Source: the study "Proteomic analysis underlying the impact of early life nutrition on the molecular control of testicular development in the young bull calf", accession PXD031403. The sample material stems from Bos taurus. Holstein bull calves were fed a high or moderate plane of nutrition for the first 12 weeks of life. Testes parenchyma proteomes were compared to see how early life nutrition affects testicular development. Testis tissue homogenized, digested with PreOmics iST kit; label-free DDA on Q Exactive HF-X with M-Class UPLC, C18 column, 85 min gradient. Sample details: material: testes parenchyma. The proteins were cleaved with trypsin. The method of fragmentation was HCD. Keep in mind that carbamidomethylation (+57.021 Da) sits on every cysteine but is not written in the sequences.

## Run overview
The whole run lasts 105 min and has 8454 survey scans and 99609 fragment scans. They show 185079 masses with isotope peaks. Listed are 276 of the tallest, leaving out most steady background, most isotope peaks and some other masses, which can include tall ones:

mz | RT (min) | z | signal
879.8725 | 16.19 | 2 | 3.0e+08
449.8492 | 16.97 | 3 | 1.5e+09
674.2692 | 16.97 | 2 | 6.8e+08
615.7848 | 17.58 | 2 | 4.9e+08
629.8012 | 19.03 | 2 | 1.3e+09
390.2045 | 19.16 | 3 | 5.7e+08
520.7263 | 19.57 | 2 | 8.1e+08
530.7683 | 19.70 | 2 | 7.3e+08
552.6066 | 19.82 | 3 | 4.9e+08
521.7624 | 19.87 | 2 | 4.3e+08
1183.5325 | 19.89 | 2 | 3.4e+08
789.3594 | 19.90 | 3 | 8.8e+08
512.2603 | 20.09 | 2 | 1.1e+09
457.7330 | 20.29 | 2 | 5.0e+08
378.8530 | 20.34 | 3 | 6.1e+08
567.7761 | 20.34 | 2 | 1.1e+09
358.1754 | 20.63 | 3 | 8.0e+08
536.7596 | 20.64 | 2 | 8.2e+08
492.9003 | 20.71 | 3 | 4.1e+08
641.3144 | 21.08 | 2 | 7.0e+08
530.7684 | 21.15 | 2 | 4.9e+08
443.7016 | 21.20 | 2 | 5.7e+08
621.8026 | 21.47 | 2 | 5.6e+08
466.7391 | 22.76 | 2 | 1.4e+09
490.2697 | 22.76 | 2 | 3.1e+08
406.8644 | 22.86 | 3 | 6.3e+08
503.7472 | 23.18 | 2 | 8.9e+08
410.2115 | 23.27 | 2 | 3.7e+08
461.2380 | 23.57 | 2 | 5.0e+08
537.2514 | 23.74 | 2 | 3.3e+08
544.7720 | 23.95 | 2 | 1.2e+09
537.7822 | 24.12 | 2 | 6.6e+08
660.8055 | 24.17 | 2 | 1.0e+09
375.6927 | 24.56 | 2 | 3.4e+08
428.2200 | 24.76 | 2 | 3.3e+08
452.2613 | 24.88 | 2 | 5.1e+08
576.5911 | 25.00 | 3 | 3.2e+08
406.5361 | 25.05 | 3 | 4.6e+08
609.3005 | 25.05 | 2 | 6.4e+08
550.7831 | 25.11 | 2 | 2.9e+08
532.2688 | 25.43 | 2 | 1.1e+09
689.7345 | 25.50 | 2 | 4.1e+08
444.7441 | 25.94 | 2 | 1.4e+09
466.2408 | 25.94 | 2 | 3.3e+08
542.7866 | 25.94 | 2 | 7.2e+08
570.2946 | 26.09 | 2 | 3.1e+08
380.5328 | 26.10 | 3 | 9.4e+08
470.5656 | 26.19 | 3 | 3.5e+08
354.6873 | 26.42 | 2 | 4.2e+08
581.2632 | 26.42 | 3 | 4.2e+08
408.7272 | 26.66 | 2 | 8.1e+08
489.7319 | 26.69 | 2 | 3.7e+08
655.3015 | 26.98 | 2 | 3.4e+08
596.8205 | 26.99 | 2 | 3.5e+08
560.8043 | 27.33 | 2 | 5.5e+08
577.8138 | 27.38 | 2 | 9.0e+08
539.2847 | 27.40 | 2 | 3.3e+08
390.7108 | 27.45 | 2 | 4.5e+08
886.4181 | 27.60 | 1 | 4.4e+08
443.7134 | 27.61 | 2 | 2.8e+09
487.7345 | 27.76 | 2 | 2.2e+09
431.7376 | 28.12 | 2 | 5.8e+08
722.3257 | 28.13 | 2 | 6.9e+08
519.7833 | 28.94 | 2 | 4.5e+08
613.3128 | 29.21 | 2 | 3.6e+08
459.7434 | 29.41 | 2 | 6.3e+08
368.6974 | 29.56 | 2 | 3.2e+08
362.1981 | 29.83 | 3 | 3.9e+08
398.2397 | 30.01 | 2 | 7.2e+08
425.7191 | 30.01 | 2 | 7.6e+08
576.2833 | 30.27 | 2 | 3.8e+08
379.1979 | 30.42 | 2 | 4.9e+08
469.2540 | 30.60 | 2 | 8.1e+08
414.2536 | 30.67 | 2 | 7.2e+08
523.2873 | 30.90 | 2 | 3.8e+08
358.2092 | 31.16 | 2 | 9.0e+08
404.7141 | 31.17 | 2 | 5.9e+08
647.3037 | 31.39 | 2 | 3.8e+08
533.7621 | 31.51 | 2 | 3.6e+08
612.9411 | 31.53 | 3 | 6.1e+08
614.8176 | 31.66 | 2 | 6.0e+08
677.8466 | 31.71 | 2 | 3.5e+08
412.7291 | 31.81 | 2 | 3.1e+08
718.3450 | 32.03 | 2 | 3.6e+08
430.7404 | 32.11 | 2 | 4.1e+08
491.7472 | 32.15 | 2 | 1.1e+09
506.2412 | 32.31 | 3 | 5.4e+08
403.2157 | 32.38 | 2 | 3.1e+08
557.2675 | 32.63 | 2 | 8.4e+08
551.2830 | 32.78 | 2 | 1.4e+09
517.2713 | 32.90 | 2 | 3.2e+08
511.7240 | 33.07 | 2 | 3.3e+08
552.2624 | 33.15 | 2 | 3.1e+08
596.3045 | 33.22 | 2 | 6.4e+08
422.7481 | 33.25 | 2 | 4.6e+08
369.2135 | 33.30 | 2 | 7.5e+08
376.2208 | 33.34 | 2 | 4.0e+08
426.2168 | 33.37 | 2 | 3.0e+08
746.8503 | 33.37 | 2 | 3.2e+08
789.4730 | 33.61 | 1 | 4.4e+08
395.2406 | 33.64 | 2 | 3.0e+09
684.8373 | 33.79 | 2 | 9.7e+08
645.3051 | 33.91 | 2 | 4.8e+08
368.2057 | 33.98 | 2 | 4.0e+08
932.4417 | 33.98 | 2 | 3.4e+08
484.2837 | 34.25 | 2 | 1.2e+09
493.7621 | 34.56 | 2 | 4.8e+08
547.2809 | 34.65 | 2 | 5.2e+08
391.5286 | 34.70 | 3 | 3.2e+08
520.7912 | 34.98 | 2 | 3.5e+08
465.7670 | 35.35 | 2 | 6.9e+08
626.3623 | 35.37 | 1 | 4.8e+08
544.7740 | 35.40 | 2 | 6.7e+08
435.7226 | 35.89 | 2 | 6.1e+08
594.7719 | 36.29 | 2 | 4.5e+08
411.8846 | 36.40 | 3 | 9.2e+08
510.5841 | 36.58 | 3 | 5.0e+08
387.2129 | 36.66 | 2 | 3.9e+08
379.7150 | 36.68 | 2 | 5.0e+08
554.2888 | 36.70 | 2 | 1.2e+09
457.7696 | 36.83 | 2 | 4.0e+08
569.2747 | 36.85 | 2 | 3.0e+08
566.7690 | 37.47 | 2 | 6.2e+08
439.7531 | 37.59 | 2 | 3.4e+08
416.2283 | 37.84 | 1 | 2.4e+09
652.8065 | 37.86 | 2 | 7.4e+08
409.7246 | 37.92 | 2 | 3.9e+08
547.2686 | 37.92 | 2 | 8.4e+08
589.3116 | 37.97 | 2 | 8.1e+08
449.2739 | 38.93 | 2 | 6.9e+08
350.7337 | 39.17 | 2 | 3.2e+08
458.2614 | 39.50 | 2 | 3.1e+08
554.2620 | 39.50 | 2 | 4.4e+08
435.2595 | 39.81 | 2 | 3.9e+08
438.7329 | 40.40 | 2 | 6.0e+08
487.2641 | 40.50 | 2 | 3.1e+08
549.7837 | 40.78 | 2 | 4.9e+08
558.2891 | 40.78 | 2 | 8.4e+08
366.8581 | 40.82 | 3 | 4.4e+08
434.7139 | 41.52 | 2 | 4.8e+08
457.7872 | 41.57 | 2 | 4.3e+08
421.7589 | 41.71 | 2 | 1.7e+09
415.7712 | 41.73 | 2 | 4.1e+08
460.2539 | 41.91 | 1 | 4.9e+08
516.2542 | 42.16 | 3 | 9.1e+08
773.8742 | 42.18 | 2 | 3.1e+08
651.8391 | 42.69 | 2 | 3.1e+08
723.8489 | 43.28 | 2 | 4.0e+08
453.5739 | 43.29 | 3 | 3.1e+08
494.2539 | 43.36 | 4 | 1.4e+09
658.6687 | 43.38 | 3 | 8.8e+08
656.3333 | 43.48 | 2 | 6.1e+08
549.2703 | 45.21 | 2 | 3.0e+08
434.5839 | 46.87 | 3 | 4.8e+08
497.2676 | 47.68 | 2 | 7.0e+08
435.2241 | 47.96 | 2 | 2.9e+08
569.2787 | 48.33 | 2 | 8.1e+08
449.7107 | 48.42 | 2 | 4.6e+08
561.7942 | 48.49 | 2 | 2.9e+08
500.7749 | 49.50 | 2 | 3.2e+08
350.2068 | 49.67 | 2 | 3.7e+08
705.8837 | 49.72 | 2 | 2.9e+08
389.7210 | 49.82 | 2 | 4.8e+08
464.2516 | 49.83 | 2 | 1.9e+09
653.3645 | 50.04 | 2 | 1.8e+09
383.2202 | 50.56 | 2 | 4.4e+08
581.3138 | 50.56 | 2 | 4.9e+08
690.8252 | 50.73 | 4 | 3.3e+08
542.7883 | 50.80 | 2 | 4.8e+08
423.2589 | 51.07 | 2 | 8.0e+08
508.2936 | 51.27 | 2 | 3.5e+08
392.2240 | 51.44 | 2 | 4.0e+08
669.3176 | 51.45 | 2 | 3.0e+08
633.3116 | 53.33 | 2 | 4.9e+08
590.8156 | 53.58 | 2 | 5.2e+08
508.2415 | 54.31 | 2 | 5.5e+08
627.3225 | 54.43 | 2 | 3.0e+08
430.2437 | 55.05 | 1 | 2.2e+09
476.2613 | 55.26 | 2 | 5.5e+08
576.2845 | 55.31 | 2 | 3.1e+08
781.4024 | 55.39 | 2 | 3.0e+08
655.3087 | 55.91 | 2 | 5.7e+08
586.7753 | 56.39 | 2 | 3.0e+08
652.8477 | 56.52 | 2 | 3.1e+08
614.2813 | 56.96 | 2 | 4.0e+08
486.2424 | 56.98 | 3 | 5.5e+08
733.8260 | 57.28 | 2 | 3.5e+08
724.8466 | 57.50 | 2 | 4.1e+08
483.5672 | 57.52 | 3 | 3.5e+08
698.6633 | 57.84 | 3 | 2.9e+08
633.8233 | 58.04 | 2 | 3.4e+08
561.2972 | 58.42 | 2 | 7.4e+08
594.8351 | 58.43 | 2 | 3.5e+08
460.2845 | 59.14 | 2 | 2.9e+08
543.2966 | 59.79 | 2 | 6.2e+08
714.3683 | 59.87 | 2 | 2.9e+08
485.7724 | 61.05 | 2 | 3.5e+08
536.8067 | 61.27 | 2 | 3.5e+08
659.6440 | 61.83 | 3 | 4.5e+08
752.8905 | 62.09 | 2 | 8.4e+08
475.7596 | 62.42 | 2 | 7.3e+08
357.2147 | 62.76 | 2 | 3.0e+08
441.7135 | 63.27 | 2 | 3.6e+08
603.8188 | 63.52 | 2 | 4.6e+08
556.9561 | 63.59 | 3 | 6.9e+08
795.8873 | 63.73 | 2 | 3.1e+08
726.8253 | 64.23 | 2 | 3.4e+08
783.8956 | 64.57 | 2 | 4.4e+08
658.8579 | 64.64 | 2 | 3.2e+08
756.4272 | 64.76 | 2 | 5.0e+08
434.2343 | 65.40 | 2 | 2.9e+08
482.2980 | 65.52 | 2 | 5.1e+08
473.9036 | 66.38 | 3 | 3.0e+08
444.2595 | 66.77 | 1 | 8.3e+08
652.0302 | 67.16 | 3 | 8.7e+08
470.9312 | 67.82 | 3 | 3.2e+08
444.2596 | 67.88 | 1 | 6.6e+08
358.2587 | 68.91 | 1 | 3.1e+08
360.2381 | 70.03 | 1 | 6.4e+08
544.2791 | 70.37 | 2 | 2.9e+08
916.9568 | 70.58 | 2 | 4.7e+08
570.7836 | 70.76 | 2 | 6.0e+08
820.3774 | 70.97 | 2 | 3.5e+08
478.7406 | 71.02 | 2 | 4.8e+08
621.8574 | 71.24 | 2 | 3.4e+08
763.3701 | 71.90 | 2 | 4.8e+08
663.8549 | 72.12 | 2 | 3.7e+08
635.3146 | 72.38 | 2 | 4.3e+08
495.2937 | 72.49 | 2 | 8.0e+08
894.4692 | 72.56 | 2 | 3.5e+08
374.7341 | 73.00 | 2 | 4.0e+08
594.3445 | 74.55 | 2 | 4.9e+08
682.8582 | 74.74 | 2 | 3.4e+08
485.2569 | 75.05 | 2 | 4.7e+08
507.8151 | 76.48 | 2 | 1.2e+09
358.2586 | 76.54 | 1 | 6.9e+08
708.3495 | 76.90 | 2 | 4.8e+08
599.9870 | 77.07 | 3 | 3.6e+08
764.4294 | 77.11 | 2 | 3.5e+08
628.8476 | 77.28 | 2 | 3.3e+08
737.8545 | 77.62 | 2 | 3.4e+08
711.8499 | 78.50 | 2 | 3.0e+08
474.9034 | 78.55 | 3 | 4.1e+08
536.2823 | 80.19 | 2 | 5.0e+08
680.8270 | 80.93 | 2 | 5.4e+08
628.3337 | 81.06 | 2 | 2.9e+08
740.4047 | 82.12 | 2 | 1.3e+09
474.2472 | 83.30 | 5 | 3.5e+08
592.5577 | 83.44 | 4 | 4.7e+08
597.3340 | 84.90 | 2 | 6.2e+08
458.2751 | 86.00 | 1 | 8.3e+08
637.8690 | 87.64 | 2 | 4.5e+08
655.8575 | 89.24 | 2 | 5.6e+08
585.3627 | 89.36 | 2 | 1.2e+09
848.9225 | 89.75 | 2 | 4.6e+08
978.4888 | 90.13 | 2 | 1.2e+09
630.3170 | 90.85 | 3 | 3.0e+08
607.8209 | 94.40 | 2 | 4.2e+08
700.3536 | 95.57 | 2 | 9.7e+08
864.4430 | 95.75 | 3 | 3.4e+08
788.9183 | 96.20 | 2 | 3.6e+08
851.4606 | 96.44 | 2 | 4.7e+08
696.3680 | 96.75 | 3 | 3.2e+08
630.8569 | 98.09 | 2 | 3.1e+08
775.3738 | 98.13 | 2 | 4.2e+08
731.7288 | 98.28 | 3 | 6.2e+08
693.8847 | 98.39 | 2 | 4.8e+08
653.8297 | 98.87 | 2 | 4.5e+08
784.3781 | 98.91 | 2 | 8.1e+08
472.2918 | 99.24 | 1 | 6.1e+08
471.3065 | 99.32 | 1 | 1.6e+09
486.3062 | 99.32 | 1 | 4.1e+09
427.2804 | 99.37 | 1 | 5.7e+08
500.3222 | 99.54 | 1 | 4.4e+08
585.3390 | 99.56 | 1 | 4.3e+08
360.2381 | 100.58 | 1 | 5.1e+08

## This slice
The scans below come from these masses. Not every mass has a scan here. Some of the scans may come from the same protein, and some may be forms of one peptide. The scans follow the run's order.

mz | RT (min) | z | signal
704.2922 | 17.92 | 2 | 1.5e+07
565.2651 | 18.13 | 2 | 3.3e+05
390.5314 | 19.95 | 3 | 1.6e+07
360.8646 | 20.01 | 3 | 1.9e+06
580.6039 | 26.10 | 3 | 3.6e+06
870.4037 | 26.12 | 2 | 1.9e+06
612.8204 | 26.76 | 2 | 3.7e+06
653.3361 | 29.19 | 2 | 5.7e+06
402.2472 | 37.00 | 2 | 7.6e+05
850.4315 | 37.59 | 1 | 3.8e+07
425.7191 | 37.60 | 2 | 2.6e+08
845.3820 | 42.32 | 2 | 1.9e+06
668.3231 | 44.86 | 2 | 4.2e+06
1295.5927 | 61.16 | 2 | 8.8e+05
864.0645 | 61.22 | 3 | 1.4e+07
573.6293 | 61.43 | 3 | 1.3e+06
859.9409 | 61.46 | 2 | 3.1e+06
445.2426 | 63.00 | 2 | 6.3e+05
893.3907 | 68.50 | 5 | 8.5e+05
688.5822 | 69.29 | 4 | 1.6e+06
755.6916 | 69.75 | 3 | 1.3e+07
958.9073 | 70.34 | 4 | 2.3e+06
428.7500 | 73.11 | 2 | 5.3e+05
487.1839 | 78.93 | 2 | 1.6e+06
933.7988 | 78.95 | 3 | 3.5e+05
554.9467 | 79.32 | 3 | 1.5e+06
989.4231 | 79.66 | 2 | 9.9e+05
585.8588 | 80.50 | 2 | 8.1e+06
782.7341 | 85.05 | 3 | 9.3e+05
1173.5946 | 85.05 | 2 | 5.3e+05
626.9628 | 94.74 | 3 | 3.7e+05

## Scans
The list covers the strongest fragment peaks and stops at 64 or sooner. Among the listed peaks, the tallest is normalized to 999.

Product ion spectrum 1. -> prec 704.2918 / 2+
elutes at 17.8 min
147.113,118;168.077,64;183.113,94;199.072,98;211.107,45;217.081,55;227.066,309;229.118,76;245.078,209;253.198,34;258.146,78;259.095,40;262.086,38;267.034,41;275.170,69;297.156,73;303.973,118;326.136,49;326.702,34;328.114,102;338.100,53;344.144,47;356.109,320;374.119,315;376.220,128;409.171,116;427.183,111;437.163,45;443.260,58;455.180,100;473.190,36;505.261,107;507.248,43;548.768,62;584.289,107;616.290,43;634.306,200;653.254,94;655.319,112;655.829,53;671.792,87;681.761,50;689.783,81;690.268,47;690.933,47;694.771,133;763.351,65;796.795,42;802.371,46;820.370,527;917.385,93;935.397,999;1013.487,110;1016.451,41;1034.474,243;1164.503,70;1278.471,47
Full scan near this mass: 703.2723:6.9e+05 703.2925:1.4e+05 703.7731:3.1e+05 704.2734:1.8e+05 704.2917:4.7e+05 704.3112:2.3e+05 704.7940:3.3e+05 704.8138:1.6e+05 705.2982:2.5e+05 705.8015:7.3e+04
Suggested sequence: EDEVDGEEETQK (99%)
From: Craniofacial development protein 2 (CFDP2, O02751) (or a close relative)
Annotated peaks: 147.113 y1+ +K; 275.170 y2+ +Q; 376.220 y3+ +T; 505.261 y4+ +E; 634.306 y5+ +E; 763.351 y6+ +E; 820.370 y7+ +G; 935.397 y8+ +D; 1034.474 y9+ +V; 245.078 b2+ +ED; 374.119 b3+ +E; 473.190 b4+ +V; 258.146 y2-NH3+; 616.290 y5-H2O+; 802.371 y7-H2O+; 917.385 y8-H2O+; 1016.451 y9-H2O+; 227.066 b2-H2O+; 356.109 b3-H2O+; 455.180 b4-H2O+; 217.081 a2+; 211.107 int(EV-H2O); 229.118 int(EV); 259.095 int(EE); 326.136 int(DEV-H2O); 344.144 int(DEV)

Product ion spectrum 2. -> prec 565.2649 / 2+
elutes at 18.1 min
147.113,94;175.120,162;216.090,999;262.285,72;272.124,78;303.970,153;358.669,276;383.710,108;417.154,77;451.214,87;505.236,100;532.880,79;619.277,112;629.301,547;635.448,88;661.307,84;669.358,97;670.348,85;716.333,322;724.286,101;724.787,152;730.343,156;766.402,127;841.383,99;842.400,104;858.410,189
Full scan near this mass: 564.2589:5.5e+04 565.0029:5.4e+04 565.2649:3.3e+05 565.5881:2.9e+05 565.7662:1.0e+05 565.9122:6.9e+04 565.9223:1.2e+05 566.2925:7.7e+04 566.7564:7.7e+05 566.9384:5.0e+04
Suggested sequence: DGVQTPNQDR (90%)
From: E3 ubiquitin-protein ligase TRIM56 (TRIM56, A0AAA9SZH9)
Annotated peaks: 175.120 y1+ +R; 629.301 y5+; 730.343 y6+ +T; 858.410 y7+ +Q; 272.124 b3+ +DGV; 841.383 y7-NH3+

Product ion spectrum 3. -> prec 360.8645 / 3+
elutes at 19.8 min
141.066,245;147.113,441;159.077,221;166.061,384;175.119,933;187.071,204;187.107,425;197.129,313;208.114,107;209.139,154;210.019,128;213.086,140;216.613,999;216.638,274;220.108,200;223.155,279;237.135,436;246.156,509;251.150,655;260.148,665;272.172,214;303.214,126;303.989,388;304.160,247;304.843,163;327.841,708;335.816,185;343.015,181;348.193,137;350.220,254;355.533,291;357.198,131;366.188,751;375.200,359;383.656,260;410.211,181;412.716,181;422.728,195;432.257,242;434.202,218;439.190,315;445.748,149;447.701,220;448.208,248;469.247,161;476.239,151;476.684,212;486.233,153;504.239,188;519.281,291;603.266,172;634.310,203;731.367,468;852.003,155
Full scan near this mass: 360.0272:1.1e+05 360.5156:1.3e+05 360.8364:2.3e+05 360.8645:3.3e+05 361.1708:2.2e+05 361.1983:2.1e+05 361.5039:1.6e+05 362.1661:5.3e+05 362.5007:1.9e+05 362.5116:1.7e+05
Suggested sequence: VHLPDSERK (99%)
From: Syndecan-2 (SDC2, Q58DD4)
Annotated peaks: 147.113 y1+ +K; 303.214 y2+ +R; 432.257 y3+ +E; 519.281 y4+ +S; 260.148 y4++; 634.310 y5+ +D; 731.367 y6+ +P; 366.188 y6++; 422.728 y7++ +L; 327.841 y8+++ +H; 237.135 b2+ +VH; 350.220 b3+ +L; 209.139 a2+

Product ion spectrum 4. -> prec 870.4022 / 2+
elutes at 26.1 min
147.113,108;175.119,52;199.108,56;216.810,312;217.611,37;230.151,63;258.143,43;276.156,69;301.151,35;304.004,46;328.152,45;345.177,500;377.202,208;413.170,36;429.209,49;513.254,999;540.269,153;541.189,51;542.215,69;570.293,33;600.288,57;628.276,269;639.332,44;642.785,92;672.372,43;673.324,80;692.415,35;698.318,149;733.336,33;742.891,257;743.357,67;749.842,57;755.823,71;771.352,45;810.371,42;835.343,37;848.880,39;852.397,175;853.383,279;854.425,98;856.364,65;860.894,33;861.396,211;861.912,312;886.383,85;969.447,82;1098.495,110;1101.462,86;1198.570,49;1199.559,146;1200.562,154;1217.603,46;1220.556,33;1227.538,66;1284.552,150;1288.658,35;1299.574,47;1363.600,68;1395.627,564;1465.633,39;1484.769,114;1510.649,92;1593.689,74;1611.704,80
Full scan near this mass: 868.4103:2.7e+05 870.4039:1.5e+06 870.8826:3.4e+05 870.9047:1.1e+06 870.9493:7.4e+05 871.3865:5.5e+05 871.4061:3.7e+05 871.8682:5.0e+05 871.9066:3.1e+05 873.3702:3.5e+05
Suggested sequence: KTDPAEEDTNVYTEK (99%)
From: Syndecan-2 (SDC2, Q58DD4)
Annotated peaks: 147.113 y1+ +K; 276.156 y2+ +E; 377.202 y3+ +T; 540.269 y4+ +Y; 639.332 y5+ +V; 854.425 y7+ +TN; 969.447 y8+ +D; 1098.495 y9+ +E; 1227.538 y10+ +E; 1395.627 y12+ +PA; 698.318 y12++; 1510.649 y13+ +D; 755.823 y13++; 1611.704 y14+ +T; 230.151 b2+ +KT; 345.177 b3+ +D; 771.352 b7+; 886.383 b8+ +D; 1101.462 b10+ +TN; 1363.600 b12+ +VY; 1593.689 b14+ +TE; 258.143 y2-H2O+; 328.152 b3-NH3+; 743.357 a7+; 861.396 precursor-H2O++

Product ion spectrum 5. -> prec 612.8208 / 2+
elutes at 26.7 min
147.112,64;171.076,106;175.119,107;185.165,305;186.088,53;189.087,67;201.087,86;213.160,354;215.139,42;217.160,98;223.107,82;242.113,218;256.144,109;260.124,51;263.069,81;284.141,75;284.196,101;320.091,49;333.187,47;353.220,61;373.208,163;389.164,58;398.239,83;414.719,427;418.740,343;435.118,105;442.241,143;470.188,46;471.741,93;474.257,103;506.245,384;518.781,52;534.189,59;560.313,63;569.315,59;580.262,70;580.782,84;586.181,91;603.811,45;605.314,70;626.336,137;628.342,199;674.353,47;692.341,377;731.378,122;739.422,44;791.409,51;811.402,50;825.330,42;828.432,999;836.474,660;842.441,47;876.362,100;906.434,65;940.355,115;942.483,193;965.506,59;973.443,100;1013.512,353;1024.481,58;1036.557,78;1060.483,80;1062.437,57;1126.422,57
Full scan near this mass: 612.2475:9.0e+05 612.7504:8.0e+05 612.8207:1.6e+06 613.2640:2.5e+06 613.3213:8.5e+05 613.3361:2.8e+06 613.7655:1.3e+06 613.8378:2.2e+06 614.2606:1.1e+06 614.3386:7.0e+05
Suggested sequence: STAEPLGHVSAR (99%)
From: LIM domain containing preferred translocation partner in lipoma (LPP, E1BMD6)
Annotated peaks: 175.119 y1+ +R; 333.187 y3+ +SA; 569.315 y5+ +HV; 626.336 y6+ +G; 739.422 y7+ +L; 836.474 y8+ +P; 418.740 y8++; 1036.557 y10+ +AE; 518.781 y10++; 189.087 b2+ +ST; 260.124 b3+ +A; 389.164 b4+ +E; 474.257 y9-H2O++; 171.076 b2-H2O+; 242.113 b3-H2O+; 603.811 precursor-H2O++
Probably co-isolated: VLANPGNSQVAR/2 at m/z 613.34, with 213.160 b2+; 284.196 b3+; 398.239 b4+; 560.313 y5+; 674.353 y6+; 731.378 y7+; 828.432 y8+; 1013.512 y10+

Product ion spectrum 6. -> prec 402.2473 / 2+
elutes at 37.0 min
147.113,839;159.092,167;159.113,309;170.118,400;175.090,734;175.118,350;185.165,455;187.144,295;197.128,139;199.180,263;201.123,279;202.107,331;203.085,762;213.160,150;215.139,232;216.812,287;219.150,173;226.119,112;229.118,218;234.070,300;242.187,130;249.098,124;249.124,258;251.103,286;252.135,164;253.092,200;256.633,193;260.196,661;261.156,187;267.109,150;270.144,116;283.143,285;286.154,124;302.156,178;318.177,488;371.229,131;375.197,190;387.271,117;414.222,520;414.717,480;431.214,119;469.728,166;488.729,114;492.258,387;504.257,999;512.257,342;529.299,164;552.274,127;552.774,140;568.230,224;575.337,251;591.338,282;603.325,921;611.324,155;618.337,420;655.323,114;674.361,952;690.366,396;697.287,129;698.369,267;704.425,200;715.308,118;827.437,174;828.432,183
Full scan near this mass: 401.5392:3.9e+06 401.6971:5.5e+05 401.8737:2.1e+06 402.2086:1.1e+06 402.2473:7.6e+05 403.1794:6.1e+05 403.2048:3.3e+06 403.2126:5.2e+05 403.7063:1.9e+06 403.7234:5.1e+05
Suggested sequence: VLTETLK (50%) or TLTDLLK (5%) or VLELTTK (5%) or none of these (40%)
Different peptides fit this precursor.
Annotated peaks under the best match: 147.113 y1+ +K; 260.196 y2+ +L; 591.338 y5+ +TET; 704.425 y6+ +L; 213.160 b2+ +VL; 242.187 y2-H2O+; 185.165 a2+
Probably co-isolated: MAVWGNK/2 at m/z 403.20, with 203.085 b2+; 261.156 y2+; 302.156 b3+; 318.177 y3+; 504.257 y4+; 603.325 y5+; 674.361 y6+

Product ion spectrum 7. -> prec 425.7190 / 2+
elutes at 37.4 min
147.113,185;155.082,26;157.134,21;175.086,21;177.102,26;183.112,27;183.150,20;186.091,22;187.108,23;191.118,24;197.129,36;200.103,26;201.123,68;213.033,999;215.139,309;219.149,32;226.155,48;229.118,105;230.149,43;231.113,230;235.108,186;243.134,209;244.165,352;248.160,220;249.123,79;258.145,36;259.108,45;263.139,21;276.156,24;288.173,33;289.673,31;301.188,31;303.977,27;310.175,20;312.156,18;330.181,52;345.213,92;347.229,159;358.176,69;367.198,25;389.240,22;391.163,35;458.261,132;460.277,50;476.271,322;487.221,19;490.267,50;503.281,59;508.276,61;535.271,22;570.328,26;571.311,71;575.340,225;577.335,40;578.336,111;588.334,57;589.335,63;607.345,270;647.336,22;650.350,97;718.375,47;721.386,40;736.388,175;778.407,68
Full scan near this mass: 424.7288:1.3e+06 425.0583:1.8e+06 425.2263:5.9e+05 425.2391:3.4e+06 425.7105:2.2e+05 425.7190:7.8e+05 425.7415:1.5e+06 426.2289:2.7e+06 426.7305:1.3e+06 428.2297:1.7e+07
Suggested sequence: ENVYTPK (95%)
From: Maternal embryonic leucine zipper kinase (MELK, A9Q1J5)
Annotated peaks: 147.113 y1+ +K; 244.165 y2+ +P; 345.213 y3+ +T; 508.276 y4+ +Y; 607.345 y5+ +V; 721.386 y6+ +N; 226.155 y2-H2O+; 490.267 y4-H2O+; 589.335 y5-H2O+
Probably co-isolated: DFQALEK/2 at m/z 425.72, with 276.156 y2+; 389.240 y3+; 391.163 b3+; 460.277 y4+; 588.334 y5+

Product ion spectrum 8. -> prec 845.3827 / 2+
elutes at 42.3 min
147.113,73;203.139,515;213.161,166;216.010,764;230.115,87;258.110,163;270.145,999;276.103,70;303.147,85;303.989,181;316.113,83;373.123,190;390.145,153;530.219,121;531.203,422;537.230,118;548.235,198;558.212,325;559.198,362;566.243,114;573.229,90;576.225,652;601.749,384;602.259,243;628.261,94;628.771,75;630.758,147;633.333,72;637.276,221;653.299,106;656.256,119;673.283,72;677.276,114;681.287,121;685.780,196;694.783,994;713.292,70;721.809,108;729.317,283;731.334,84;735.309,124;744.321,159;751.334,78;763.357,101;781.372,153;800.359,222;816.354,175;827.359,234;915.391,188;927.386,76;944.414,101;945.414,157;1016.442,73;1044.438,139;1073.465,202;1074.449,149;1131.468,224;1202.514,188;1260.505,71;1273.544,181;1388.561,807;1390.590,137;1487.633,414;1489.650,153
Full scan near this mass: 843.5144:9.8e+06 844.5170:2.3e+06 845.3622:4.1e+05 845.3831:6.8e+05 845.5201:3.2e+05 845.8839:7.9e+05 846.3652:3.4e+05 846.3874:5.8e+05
Suggested sequence: GAESEDARQEEADVLA (99%)
From: Craniofacial development protein 2 (CFDP2, O02751)
Annotated peaks: 203.139 y2+ +LA; 781.372 y14++; 258.110 b3+ +GAE; 816.354 b8+; 944.414 b9+ +Q; 1073.465 b10+ +E; 537.230 b10++; 1202.514 b11+ +E; 601.749 b11++; 1273.544 b12+ +A; 637.276 b12++; 1388.561 b13+ +D; 694.783 b13++; 1487.633 b14+ +V; 744.321 b14++; 927.386 b9-NH3+; 628.261 b12-H2O++; 628.771 b12-NH3++; 685.780 b13-H2O++; 735.309 b14-H2O++; 230.115 a3+

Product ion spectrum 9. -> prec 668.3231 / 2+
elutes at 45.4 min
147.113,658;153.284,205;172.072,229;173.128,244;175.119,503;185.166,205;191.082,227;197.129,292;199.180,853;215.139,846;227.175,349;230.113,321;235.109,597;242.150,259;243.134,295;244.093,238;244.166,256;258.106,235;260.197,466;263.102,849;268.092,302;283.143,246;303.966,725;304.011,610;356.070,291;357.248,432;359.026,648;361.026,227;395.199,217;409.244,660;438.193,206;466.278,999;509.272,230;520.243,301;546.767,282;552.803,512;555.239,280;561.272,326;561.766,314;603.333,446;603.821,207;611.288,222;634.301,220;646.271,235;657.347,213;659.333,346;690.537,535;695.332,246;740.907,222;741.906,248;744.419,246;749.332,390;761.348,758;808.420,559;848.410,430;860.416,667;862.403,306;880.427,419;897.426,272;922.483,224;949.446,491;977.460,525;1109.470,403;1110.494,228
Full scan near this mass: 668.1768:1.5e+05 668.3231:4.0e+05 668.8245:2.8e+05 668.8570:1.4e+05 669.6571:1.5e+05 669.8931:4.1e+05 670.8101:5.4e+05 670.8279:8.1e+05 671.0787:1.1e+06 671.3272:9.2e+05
Suggested sequence: LLCSIDNVCNK (99%)
From: Zinc finger FYVE domain-containing protein 16 (ZFYVE16, E1BEG4)
Annotated peaks: 147.113 y1+ +K; 634.301 y5+; 749.332 y6+ +D; 862.403 y7+ +I; 949.446 y8+ +S; 1109.470 y9+ +C; 555.239 y9++; 227.175 b2+ +LL; 199.180 a2+

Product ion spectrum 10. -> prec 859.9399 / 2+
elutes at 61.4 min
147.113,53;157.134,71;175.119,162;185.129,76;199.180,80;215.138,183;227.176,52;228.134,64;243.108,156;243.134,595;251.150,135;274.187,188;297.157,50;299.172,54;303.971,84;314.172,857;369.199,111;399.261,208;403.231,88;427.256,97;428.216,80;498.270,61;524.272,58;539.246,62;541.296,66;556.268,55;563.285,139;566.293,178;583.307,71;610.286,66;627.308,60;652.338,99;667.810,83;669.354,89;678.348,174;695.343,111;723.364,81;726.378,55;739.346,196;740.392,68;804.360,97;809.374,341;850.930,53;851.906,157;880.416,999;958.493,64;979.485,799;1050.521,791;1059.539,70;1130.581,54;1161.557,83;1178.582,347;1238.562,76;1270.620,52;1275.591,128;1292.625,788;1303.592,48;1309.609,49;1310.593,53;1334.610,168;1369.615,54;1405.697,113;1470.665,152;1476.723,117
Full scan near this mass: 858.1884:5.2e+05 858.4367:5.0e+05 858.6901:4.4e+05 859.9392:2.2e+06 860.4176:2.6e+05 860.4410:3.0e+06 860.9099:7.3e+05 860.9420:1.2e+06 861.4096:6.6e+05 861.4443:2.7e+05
Suggested sequence: IEAINQAVANEYEVR (99%)
From: Family with sequence similarity 98 member A (FAM98A, F1N0S9)
Annotated peaks: 175.119 y1+ +R; 274.187 y2+ +V; 403.231 y3+ +E; 566.293 y4+ +Y; 695.343 y5+ +E; 809.374 y6+ +N; 880.416 y7+ +A; 979.485 y8+ +V; 1050.521 y9+ +A; 1178.582 y10+ +Q; 1292.625 y11+ +N; 1405.697 y12+ +I; 243.134 b2+ +IE; 314.172 b3+ +A; 427.256 b4+ +I; 541.296 b5+ +N; 669.354 b6+ +Q; 740.392 b7+ +A; 1161.557 y10-NH3+; 1275.591 y11-NH3+; 524.272 b5-NH3+; 652.338 b6-NH3+; 723.364 b7-NH3+; 215.138 a2+; 399.261 a4+; 850.930 precursor-H2O++; 157.134 int(AI-CO); 185.129 int(AI); 228.134 int(IN); 243.108 int(NQ); 299.172 int(AIN); 428.216 int(EAIN)

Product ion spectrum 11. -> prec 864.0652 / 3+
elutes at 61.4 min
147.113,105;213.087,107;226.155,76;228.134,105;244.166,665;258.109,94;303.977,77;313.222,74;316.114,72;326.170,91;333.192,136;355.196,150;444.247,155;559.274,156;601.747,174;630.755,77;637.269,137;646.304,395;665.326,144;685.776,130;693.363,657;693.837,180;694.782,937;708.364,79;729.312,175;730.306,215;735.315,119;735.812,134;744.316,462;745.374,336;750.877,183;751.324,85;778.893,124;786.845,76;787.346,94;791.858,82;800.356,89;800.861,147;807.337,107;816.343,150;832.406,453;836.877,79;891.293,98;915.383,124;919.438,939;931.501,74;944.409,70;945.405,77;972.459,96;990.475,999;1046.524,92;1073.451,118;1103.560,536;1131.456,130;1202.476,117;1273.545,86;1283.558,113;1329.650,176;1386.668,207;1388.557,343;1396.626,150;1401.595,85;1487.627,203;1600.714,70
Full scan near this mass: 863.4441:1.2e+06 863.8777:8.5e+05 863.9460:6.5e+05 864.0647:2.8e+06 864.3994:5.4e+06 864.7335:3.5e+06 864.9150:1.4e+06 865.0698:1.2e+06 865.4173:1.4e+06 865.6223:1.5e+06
Against scan 8, the neutral mass is about 900.42 Da heavier. The peaks in common include that scan's b9+, b10+, b11++, b12++, b13+, b13++, b14+ and b14++. Moved by the same mass: scan 8's y2+ to 1103.560 (y11+ here).
Suggested sequence: GAESEDARQEEADVLASSVSDAEPK (99%)
From: Craniofacial development protein 2 (CFDP2, O02751)
Annotated peaks: 147.113 y1+ +K; 244.166 y2+ +P; 444.247 y4+ +AE; 559.274 y5+ +D; 646.304 y6+ +S; 745.374 y7+ +V; 832.406 y8+ +S; 919.438 y9+ +S; 990.475 y10+ +A; 1103.560 y11+ +L; 258.109 b3+ +GAE; 816.343 b8+; 944.409 b9+ +Q; 1073.451 b10+ +E; 601.747 b11++ +E; 637.269 b12++ +A; 1388.557 b13+ +D; 694.782 b13++; 1487.627 b14+ +V; 744.316 b14++; 1600.714 b15+ +L; 800.861 b15++; 226.155 y2-H2O+; 355.196 y3-H2O+; 972.459 y10-H2O+; 685.776 b13-H2O++; 735.315 b14-H2O++; 791.858 b15-H2O++; 316.114 int(EDA); 735.812 b14-H2O++ isotope; 945.405 b9+ isotope

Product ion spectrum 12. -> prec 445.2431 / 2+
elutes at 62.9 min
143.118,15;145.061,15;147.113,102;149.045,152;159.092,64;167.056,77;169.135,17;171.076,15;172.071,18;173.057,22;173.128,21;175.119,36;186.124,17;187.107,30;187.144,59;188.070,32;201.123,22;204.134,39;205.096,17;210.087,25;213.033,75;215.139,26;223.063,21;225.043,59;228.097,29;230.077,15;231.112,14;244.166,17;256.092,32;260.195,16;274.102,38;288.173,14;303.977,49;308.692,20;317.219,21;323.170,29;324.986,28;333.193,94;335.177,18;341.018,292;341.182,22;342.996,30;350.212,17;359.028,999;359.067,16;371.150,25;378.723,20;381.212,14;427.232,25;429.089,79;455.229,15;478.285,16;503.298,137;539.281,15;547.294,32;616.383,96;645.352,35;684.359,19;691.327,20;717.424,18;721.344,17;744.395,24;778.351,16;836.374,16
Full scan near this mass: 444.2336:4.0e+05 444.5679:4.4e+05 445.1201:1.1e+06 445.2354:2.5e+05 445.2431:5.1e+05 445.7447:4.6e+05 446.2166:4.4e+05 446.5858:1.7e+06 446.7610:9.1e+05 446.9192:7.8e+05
Suggested sequence: DGTLGIWK (95%)
From: DDB1- and CUL4-associated factor 12 beta-propeller domain-containing protein (LOC112445142, A0AAA9SPQ5)
Annotated peaks: 147.113 y1+ +K; 333.193 y2+ +W; 503.298 y4+ +GI; 616.383 y5+ +L; 308.692 y5++; 717.424 y6+ +T; 173.057 b2+ +DG; 274.102 b3+ +T; 350.212 y6-H2O++; 378.723 y7-H2O++; 256.092 b3-H2O+; 539.281 b6-H2O+; 145.061 a2+; 159.092 immonium W

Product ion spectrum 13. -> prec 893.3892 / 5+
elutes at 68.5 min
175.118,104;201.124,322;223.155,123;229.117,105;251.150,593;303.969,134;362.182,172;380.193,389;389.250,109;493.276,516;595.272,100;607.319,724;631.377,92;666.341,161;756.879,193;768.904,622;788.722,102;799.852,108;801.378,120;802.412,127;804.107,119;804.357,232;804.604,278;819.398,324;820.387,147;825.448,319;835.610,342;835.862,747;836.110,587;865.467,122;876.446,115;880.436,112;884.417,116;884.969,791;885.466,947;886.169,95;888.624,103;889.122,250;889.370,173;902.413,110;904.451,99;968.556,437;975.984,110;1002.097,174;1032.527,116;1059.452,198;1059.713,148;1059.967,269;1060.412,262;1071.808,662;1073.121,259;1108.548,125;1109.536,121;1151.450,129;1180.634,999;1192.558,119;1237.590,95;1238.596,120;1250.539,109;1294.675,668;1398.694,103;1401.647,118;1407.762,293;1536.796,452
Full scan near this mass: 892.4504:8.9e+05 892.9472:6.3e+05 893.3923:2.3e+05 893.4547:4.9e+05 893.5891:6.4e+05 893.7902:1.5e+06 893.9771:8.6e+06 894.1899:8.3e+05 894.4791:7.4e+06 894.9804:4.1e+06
Suggested sequence: DISTSKDEDCVPLGGECHEDDINELVKEDEVDGEEETQK (60%) or none of these (40%)
From: Craniofacial development protein 2 (CFDP2, O02751), if the peptide is right
Annotated peaks: 1071.808 y28+++; 229.117 b2+ +DI; 1151.450 b10+; 1250.539 b11+ +V; 201.124 a2+

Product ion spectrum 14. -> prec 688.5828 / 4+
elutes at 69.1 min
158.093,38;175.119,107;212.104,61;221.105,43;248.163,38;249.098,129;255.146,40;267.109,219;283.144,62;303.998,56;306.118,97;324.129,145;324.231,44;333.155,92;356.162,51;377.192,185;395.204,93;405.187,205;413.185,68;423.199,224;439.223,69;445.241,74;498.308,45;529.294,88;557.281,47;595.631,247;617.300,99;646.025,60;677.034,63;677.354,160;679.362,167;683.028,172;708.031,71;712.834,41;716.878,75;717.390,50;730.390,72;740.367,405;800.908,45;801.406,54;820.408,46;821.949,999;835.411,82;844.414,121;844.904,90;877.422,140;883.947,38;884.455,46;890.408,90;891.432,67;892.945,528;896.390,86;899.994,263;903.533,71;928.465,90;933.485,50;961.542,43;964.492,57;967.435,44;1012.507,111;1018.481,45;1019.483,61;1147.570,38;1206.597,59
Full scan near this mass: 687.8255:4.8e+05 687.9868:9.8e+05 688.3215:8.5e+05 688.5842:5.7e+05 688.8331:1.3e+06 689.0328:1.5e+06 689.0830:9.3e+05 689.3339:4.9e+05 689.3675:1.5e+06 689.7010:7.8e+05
Suggested sequence: GGPAGSM(+15.99)GPPAAPSSFRPEDELEHLTK (90%)
From: LIM domain containing preferred translocation partner in lipoma (LPP, E1BMD6)
Annotated peaks: 248.163 y2+ +TK; 498.308 y4+ +HL; 557.281 y9++; 800.908 y13++; 844.414 y14++ +S; 892.945 y15++ +P; 595.631 y15+++; 928.465 y16++ +A; 1012.507 y18++ +PA; 1206.597 y22++; 212.104 b3+ +GGP; 283.144 b4+ +A; 896.390 b11+; 967.435 b12+ +A; 835.411 y14-H2O++; 883.947 y15-H2O++; 255.146 a4+; 801.406 y13++ isotope; 884.455 y15-H2O++ isotope

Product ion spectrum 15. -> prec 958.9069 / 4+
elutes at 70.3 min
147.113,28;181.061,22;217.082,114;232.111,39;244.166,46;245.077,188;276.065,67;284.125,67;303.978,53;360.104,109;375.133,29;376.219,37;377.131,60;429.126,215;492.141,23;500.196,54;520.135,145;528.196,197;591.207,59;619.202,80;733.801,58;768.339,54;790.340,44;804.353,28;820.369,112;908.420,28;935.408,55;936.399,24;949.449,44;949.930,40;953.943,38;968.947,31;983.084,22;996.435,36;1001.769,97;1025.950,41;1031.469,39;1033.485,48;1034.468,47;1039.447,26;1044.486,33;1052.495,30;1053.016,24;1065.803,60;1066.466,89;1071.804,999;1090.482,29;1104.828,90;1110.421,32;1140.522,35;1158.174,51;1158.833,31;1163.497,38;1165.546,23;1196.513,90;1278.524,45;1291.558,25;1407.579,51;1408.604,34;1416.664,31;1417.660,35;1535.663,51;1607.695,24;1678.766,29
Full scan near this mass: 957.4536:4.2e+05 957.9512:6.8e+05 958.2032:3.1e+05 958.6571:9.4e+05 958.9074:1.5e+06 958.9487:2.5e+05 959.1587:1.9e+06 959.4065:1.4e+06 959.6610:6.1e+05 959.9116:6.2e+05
Suggested sequence: DEDCVPLGGECHEDDINELVKEDEVDGEEETQK selected as M+1 (95%)
From: Craniofacial development protein 2 (CFDP2, O02751)
Annotated peaks: 147.113 y1+ +K; 376.219 y3+ +TQ; 820.369 y7+; 1034.468 y9+ +VD; 1163.497 y10+ +E; 1278.524 y11+ +D; 1407.579 y12+ +E; 1535.663 y13+ +K; 768.339 y13++; 1052.495 y18++; 1001.769 y26+++; 1039.447 y27+++ +L; 1071.804 y28+++ +P; 1104.828 y29+++ +V; 1158.174 y30+++ +C; 1196.513 y31+++ +D; 245.077 b2+ +DE; 360.104 b3+ +D; 520.135 b4+ +C; 619.202 b5+ +V; 217.082 a2+; 492.141 a4+; 591.207 a5+; 276.065 int(DC); 375.133 int(DCV)

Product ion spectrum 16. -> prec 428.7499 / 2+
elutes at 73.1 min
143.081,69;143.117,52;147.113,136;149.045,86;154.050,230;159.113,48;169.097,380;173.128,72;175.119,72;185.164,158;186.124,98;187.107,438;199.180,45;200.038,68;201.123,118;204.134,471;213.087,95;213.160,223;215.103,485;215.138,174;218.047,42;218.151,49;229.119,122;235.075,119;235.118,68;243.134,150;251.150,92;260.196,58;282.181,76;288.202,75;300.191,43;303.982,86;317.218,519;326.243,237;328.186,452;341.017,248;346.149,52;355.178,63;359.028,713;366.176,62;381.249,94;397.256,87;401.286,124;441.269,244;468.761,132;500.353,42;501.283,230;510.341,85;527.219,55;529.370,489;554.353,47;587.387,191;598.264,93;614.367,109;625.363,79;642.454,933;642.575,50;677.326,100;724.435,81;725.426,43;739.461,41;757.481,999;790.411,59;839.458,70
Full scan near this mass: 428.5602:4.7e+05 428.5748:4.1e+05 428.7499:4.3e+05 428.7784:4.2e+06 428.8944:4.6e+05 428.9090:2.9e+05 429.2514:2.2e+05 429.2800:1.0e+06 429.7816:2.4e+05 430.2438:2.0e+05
Suggested sequence: LEIPWAK (90%)
From: Zinc finger FYVE domain-containing protein 16 (ZFYVE16, E1BEG4)
Annotated peaks: 147.113 y1+ +K; 218.151 y2+ +A; 501.283 y4+ +PW; 614.367 y5+ +I; 243.134 b2+ +LE; 201.123 y2-NH3+; 215.138 a2+
Probably co-isolated: ISM(+15.99)PDVDLHLK/3 at m/z 428.56, with 260.196 y2+; 397.256 y3+; 510.341 y4+; 625.363 y5+; 724.435 y6+; 839.458 y7+

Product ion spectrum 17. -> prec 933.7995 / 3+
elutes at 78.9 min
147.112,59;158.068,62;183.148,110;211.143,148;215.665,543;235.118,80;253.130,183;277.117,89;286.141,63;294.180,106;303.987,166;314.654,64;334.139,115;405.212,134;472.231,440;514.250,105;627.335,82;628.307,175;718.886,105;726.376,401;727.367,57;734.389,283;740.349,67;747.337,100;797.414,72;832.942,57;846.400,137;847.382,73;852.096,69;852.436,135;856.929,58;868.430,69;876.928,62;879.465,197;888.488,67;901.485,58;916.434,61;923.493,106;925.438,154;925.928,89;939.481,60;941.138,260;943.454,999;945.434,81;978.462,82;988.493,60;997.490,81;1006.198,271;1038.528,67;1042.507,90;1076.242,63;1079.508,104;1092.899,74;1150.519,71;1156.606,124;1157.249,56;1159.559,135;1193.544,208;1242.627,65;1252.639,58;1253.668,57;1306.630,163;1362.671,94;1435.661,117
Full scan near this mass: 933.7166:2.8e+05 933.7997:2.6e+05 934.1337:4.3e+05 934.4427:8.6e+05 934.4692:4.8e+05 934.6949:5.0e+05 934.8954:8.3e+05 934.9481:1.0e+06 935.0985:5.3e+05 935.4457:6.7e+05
Suggested sequence: EAEALLQSM(+15.99)GLTAESPIVPPPM(+15.99)SPSSK (90%)
From: Cytoplasmic dynein 1 intermediate chain 2 (DYNC1I2, Q0III3)
Annotated peaks: 147.112 y1+ +K; 253.130 y5++; 846.400 y8+ +PPM(+15.99); 943.454 y9+ +P; 472.231 y9++; 1042.507 y10+ +V; 1252.639 y12+ +PI; 514.250 b5+; 627.335 b6+ +L; 1159.559 b11+; 925.438 y9-H2O+
Probably co-isolated: FEGVELNTDEPPM(+15.99)VFK/2 at m/z 934.44, with 277.117 b2+; 294.180 y2+; 334.139 b3+; 734.389 y6+; 978.462 y8+; 1079.508 y9+; 1193.544 y10+; 1306.630 y11+

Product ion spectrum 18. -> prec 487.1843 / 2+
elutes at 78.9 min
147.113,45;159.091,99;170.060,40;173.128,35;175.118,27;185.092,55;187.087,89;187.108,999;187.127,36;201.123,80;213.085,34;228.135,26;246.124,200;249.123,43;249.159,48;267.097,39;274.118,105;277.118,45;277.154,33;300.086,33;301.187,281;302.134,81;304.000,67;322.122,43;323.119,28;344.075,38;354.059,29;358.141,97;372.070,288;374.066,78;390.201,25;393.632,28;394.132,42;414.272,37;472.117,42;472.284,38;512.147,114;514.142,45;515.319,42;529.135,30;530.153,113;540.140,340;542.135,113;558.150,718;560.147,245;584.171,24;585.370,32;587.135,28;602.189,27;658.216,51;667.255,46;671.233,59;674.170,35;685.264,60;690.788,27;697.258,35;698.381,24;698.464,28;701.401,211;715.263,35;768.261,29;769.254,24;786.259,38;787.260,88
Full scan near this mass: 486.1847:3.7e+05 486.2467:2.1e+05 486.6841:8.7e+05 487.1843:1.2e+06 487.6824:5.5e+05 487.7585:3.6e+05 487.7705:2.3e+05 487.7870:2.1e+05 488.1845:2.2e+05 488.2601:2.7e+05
Suggested sequence: none found

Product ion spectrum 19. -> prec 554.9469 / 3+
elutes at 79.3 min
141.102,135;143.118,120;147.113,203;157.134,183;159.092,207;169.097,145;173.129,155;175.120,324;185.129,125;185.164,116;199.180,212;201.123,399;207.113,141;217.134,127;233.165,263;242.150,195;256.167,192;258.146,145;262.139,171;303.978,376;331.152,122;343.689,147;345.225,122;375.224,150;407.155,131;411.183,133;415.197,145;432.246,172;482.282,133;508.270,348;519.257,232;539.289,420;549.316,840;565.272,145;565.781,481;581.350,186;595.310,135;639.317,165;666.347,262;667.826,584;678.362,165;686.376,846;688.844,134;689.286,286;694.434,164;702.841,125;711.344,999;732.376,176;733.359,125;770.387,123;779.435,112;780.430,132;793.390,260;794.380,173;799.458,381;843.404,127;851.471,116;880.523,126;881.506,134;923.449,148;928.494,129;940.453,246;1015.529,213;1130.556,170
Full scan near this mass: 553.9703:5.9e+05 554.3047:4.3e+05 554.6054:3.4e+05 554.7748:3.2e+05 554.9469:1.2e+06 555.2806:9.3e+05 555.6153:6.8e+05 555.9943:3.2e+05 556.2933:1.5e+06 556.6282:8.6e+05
Suggested sequence: AGLSGFDSELHGFAVR (99%)
From: DDB1- and CUL4-associated factor 12 beta-propeller domain-containing protein (LOC112445142, A0AAA9SPQ5)
Annotated peaks: 175.120 y1+ +R; 345.225 y3+ +AV; 549.316 y5+ +GF; 686.376 y6+ +H; 343.689 y6++; 799.458 y7+ +L; 928.494 y8+ +E; 1015.529 y9+ +S; 508.270 y9++; 1130.556 y10+ +D; 565.781 y10++; 639.317 y11++ +F; 667.826 y12++ +G; 711.344 y13++ +S; 242.150 b3+ +AGL; 702.841 y13-NH3++; 173.129 int(LS-CO); 201.123 int(LS); 258.146 int(GLS); 407.155 int(SGFD)
Probably co-isolated: DIWLVIHGR/2 at m/z 554.82, with 415.197 b3+; 482.282 y4+; 581.350 y5+; 694.434 y6+

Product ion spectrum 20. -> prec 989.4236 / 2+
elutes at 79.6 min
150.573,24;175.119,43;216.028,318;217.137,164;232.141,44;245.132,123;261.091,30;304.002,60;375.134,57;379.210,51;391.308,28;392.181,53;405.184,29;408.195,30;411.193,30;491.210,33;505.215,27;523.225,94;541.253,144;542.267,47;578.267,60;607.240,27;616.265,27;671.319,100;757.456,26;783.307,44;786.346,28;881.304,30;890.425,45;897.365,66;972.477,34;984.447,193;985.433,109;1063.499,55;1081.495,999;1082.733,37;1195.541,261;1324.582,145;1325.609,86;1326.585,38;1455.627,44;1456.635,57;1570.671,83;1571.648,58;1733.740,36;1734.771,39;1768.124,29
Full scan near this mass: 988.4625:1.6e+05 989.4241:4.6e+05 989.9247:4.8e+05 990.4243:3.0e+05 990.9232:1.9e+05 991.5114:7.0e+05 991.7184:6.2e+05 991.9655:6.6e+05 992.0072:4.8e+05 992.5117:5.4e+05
Suggested sequence: MLYDMENPPTDEYFGR (99%)
From: LIM domain containing preferred translocation partner in lipoma (LPP, E1BMD6)
Annotated peaks: 175.119 y1+ +R; 232.141 y2+ +G; 379.210 y3+ +F; 542.267 y4+ +Y; 671.319 y5+ +E; 786.346 y6+ +D; 984.447 y8+ +PT; 1081.495 y9+ +P; 541.253 y9++; 1195.541 y10+ +N; 1324.582 y11+ +E; 1455.627 y12+ +M; 245.132 b2+ +ML; 408.195 b3+ +Y; 523.225 b4+ +D; 783.307 b6+ +ME; 1063.499 y9-H2O+; 505.215 b4-H2O+; 217.137 a2+; 261.091 int(ME); 375.134 int(MEN); 392.181 int(LYD); 1456.635 y12+ isotope

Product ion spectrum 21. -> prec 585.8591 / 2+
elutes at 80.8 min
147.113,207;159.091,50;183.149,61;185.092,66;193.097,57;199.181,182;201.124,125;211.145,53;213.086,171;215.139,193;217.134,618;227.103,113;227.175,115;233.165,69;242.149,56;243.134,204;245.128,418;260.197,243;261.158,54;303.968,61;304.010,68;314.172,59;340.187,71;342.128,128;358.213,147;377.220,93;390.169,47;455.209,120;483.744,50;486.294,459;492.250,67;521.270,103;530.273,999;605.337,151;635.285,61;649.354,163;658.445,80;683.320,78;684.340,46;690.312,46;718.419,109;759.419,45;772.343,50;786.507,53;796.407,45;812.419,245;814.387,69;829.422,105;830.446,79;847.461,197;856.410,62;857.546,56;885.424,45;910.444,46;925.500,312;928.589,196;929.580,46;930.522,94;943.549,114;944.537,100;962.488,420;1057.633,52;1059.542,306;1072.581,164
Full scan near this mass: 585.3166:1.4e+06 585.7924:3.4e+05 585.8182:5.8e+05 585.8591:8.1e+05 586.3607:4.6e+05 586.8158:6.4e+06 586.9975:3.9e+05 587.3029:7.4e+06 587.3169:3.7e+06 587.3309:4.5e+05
Suggested sequence: LEAAQALLTLK (90%)
From: Uncharacterized protein MGC140080 (MGC140080, Q1LZH4)
Annotated peaks: 147.113 y1+ +K; 260.197 y2+ +L; 658.445 y6+; 786.507 y7+ +Q; 857.546 y8+ +A; 928.589 y9+ +A; 1057.633 y10+ +E; 243.134 b2+ +LE; 314.172 b3+ +A; 215.139 a2+
Probably co-isolated: IPDEIIDMVK/2 at m/z 586.82, with 211.145 b2+; 377.220 y3+; 492.250 y4+; 605.337 y5+; 718.419 y6+; 796.407 b7+; 847.461 y7+; 962.488 y8+; 1059.542 y9+

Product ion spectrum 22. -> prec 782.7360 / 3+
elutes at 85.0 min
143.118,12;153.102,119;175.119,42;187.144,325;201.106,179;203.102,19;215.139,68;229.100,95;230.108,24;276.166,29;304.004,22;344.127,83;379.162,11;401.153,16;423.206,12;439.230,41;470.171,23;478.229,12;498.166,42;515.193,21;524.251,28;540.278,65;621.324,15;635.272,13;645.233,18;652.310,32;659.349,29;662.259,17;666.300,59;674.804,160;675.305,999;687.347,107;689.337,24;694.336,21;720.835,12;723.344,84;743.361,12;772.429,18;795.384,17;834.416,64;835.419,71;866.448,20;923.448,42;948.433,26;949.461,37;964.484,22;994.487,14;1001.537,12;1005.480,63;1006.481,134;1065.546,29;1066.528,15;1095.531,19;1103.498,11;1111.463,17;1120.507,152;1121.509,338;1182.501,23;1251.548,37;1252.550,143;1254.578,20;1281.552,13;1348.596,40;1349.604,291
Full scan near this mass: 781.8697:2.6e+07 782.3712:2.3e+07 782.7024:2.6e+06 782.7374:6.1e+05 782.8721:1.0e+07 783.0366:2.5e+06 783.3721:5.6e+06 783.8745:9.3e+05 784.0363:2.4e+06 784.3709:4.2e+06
Suggested sequence: GPLLEDGALSQAVTAGASSPEFTK (90%)
From: Family with sequence similarity 98 member A (FAM98A, F1N0S9)
Annotated peaks: 621.324 y5+; 795.384 y7+ +SS; 923.448 y9+ +GA; 994.487 y10+ +A; 1095.531 y11+ +T; 866.448 b9+
Probably co-isolated: TIPMDGNFFTYTR/2 at m/z 781.87, with 175.119 y1+; 215.139 b2+; 276.166 y2+; 439.230 y3+; 540.278 y4+; 687.347 y5+; 834.416 y6+; 1005.480 y8+; 1120.507 y9+; 1251.548 y10+; 1348.596 y11+

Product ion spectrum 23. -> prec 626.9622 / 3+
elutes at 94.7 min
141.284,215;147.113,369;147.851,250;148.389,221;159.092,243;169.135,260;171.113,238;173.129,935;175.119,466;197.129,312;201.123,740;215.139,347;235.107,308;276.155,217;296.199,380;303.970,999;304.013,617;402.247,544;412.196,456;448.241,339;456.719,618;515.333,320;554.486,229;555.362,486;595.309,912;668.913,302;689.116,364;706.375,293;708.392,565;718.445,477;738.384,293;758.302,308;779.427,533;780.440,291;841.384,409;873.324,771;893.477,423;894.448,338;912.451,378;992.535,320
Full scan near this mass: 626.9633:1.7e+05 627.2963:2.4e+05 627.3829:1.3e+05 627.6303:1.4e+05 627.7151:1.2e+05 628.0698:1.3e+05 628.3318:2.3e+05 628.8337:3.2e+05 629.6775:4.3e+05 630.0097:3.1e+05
Suggested sequence: ECHSMLDINALFTEAK (99%)
From: Biogenesis of lysosome-related organelles complex 1 subunit 6 (BLOC1S6, Q08DU8)
Annotated peaks: 147.113 y1+ +K; 448.241 y4+ +TEA; 595.309 y5+ +F; 708.392 y6+ +L; 779.427 y7+ +A; 893.477 y8+ +N; 758.302 b6+; 873.324 b7+ +D; 201.123 y2-NH3+

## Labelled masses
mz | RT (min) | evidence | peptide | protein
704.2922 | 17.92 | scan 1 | EDEVDGEEETQK | CFDP2 (or a close relative)
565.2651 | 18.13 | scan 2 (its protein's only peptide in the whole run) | DGVQTPNQDR | TRIM56 (rests on one peptide)
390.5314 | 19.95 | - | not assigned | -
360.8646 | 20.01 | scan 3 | VHLPDSERK | SDC2
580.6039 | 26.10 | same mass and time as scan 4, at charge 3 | KTDPAEEDTNVYTEK | SDC2
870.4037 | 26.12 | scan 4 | KTDPAEEDTNVYTEK | SDC2
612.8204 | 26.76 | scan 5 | STAEPLGHVSAR | LPP
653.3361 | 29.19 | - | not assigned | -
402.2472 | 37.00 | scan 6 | VLTETLK (only a guess) | -
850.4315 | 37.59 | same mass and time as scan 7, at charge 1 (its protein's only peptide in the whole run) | ENVYTPK | MELK (rests on one peptide)
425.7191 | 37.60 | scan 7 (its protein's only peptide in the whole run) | ENVYTPK | MELK (rests on one peptide)
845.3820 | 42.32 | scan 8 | GAESEDARQEEADVLA | CFDP2
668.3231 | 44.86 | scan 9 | LLCSIDNVCNK | ZFYVE16
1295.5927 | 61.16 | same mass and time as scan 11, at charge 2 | GAESEDARQEEADVLASSVSDAEPK | CFDP2
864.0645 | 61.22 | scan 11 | GAESEDARQEEADVLASSVSDAEPK | CFDP2
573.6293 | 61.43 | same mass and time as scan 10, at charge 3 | IEAINQAVANEYEVR | FAM98A
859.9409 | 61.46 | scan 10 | IEAINQAVANEYEVR | FAM98A
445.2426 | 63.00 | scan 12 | DGTLGIWK | DDB1- and CUL4-associated factor 12 beta-propeller domain-containing protein (A0AAA9SPQ5)
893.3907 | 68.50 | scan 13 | DISTSKDEDCVPLGGECHEDDINELVKEDEVDGEEETQK (uncertain) | CFDP2, if the peptide is right
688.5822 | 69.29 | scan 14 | GGPAGSM(+15.99)GPPAAPSSFRPEDELEHLTK | LPP
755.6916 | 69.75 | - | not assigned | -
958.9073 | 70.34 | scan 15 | DEDCVPLGGECHEDDINELVKEDEVDGEEETQK selected as M+1 | CFDP2
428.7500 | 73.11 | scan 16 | LEIPWAK | ZFYVE16
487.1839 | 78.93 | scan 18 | not assigned | -
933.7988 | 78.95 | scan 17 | EAEALLQSM(+15.99)GLTAESPIVPPPM(+15.99)SPSSK | DYNC1I2
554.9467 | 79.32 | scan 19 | AGLSGFDSELHGFAVR | DDB1- and CUL4-associated factor 12 beta-propeller domain-containing protein (A0AAA9SPQ5)
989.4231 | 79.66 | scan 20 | MLYDMENPPTDEYFGR | LPP
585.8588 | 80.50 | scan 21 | LEAAQALLTLK | Uncharacterized protein MGC140080 (Q1LZH4)
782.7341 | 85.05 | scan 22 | GPLLEDGALSQAVTAGASSPEFTK | FAM98A
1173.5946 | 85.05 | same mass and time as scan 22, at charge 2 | GPLLEDGALSQAVTAGASSPEFTK | FAM98A
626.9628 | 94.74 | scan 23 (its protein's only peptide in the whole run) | ECHSMLDINALFTEAK | BLOC1S6 (rests on one peptide)

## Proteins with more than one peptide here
- Scans 1, 8, 11 and 15: 4 peptides of Craniofacial development protein 2 (CFDP2, O02751). These scans cover residues 14-46 and 98-122 of its 592 residues. 1 of the peptides could also come from a close relative. Scan 13 may belong here too.
- Scans 3 and 4: 2 peptides of Syndecan-2 (SDC2, Q58DD4). These scans cover residues 113-135 of its 202 residues.
- Scans 5, 14 and 20: 3 peptides of LIM domain containing preferred translocation partner in lipoma (LPP, E1BMD6). These scans cover residues 11-22, 374-400 and 402-417 of its 614 residues.
- Scans 9 and 16: 2 peptides of Zinc finger FYVE domain-containing protein 16 (ZFYVE16, E1BEG4). These scans cover residues 1006-1016 and 1186-1192 of its 1546 residues.
- Scans 10 and 22: 2 peptides of Family with sequence similarity 98 member A (FAM98A, F1N0S9). These scans cover residues 21-44 and 204-218 of its 517 residues.
- Scans 12 and 19: 2 peptides of DDB1- and CUL4-associated factor 12 beta-propeller domain-containing protein (LOC112445142, A0AAA9SPQ5). These scans cover residues 108-123 and 255-262 of its 504 residues.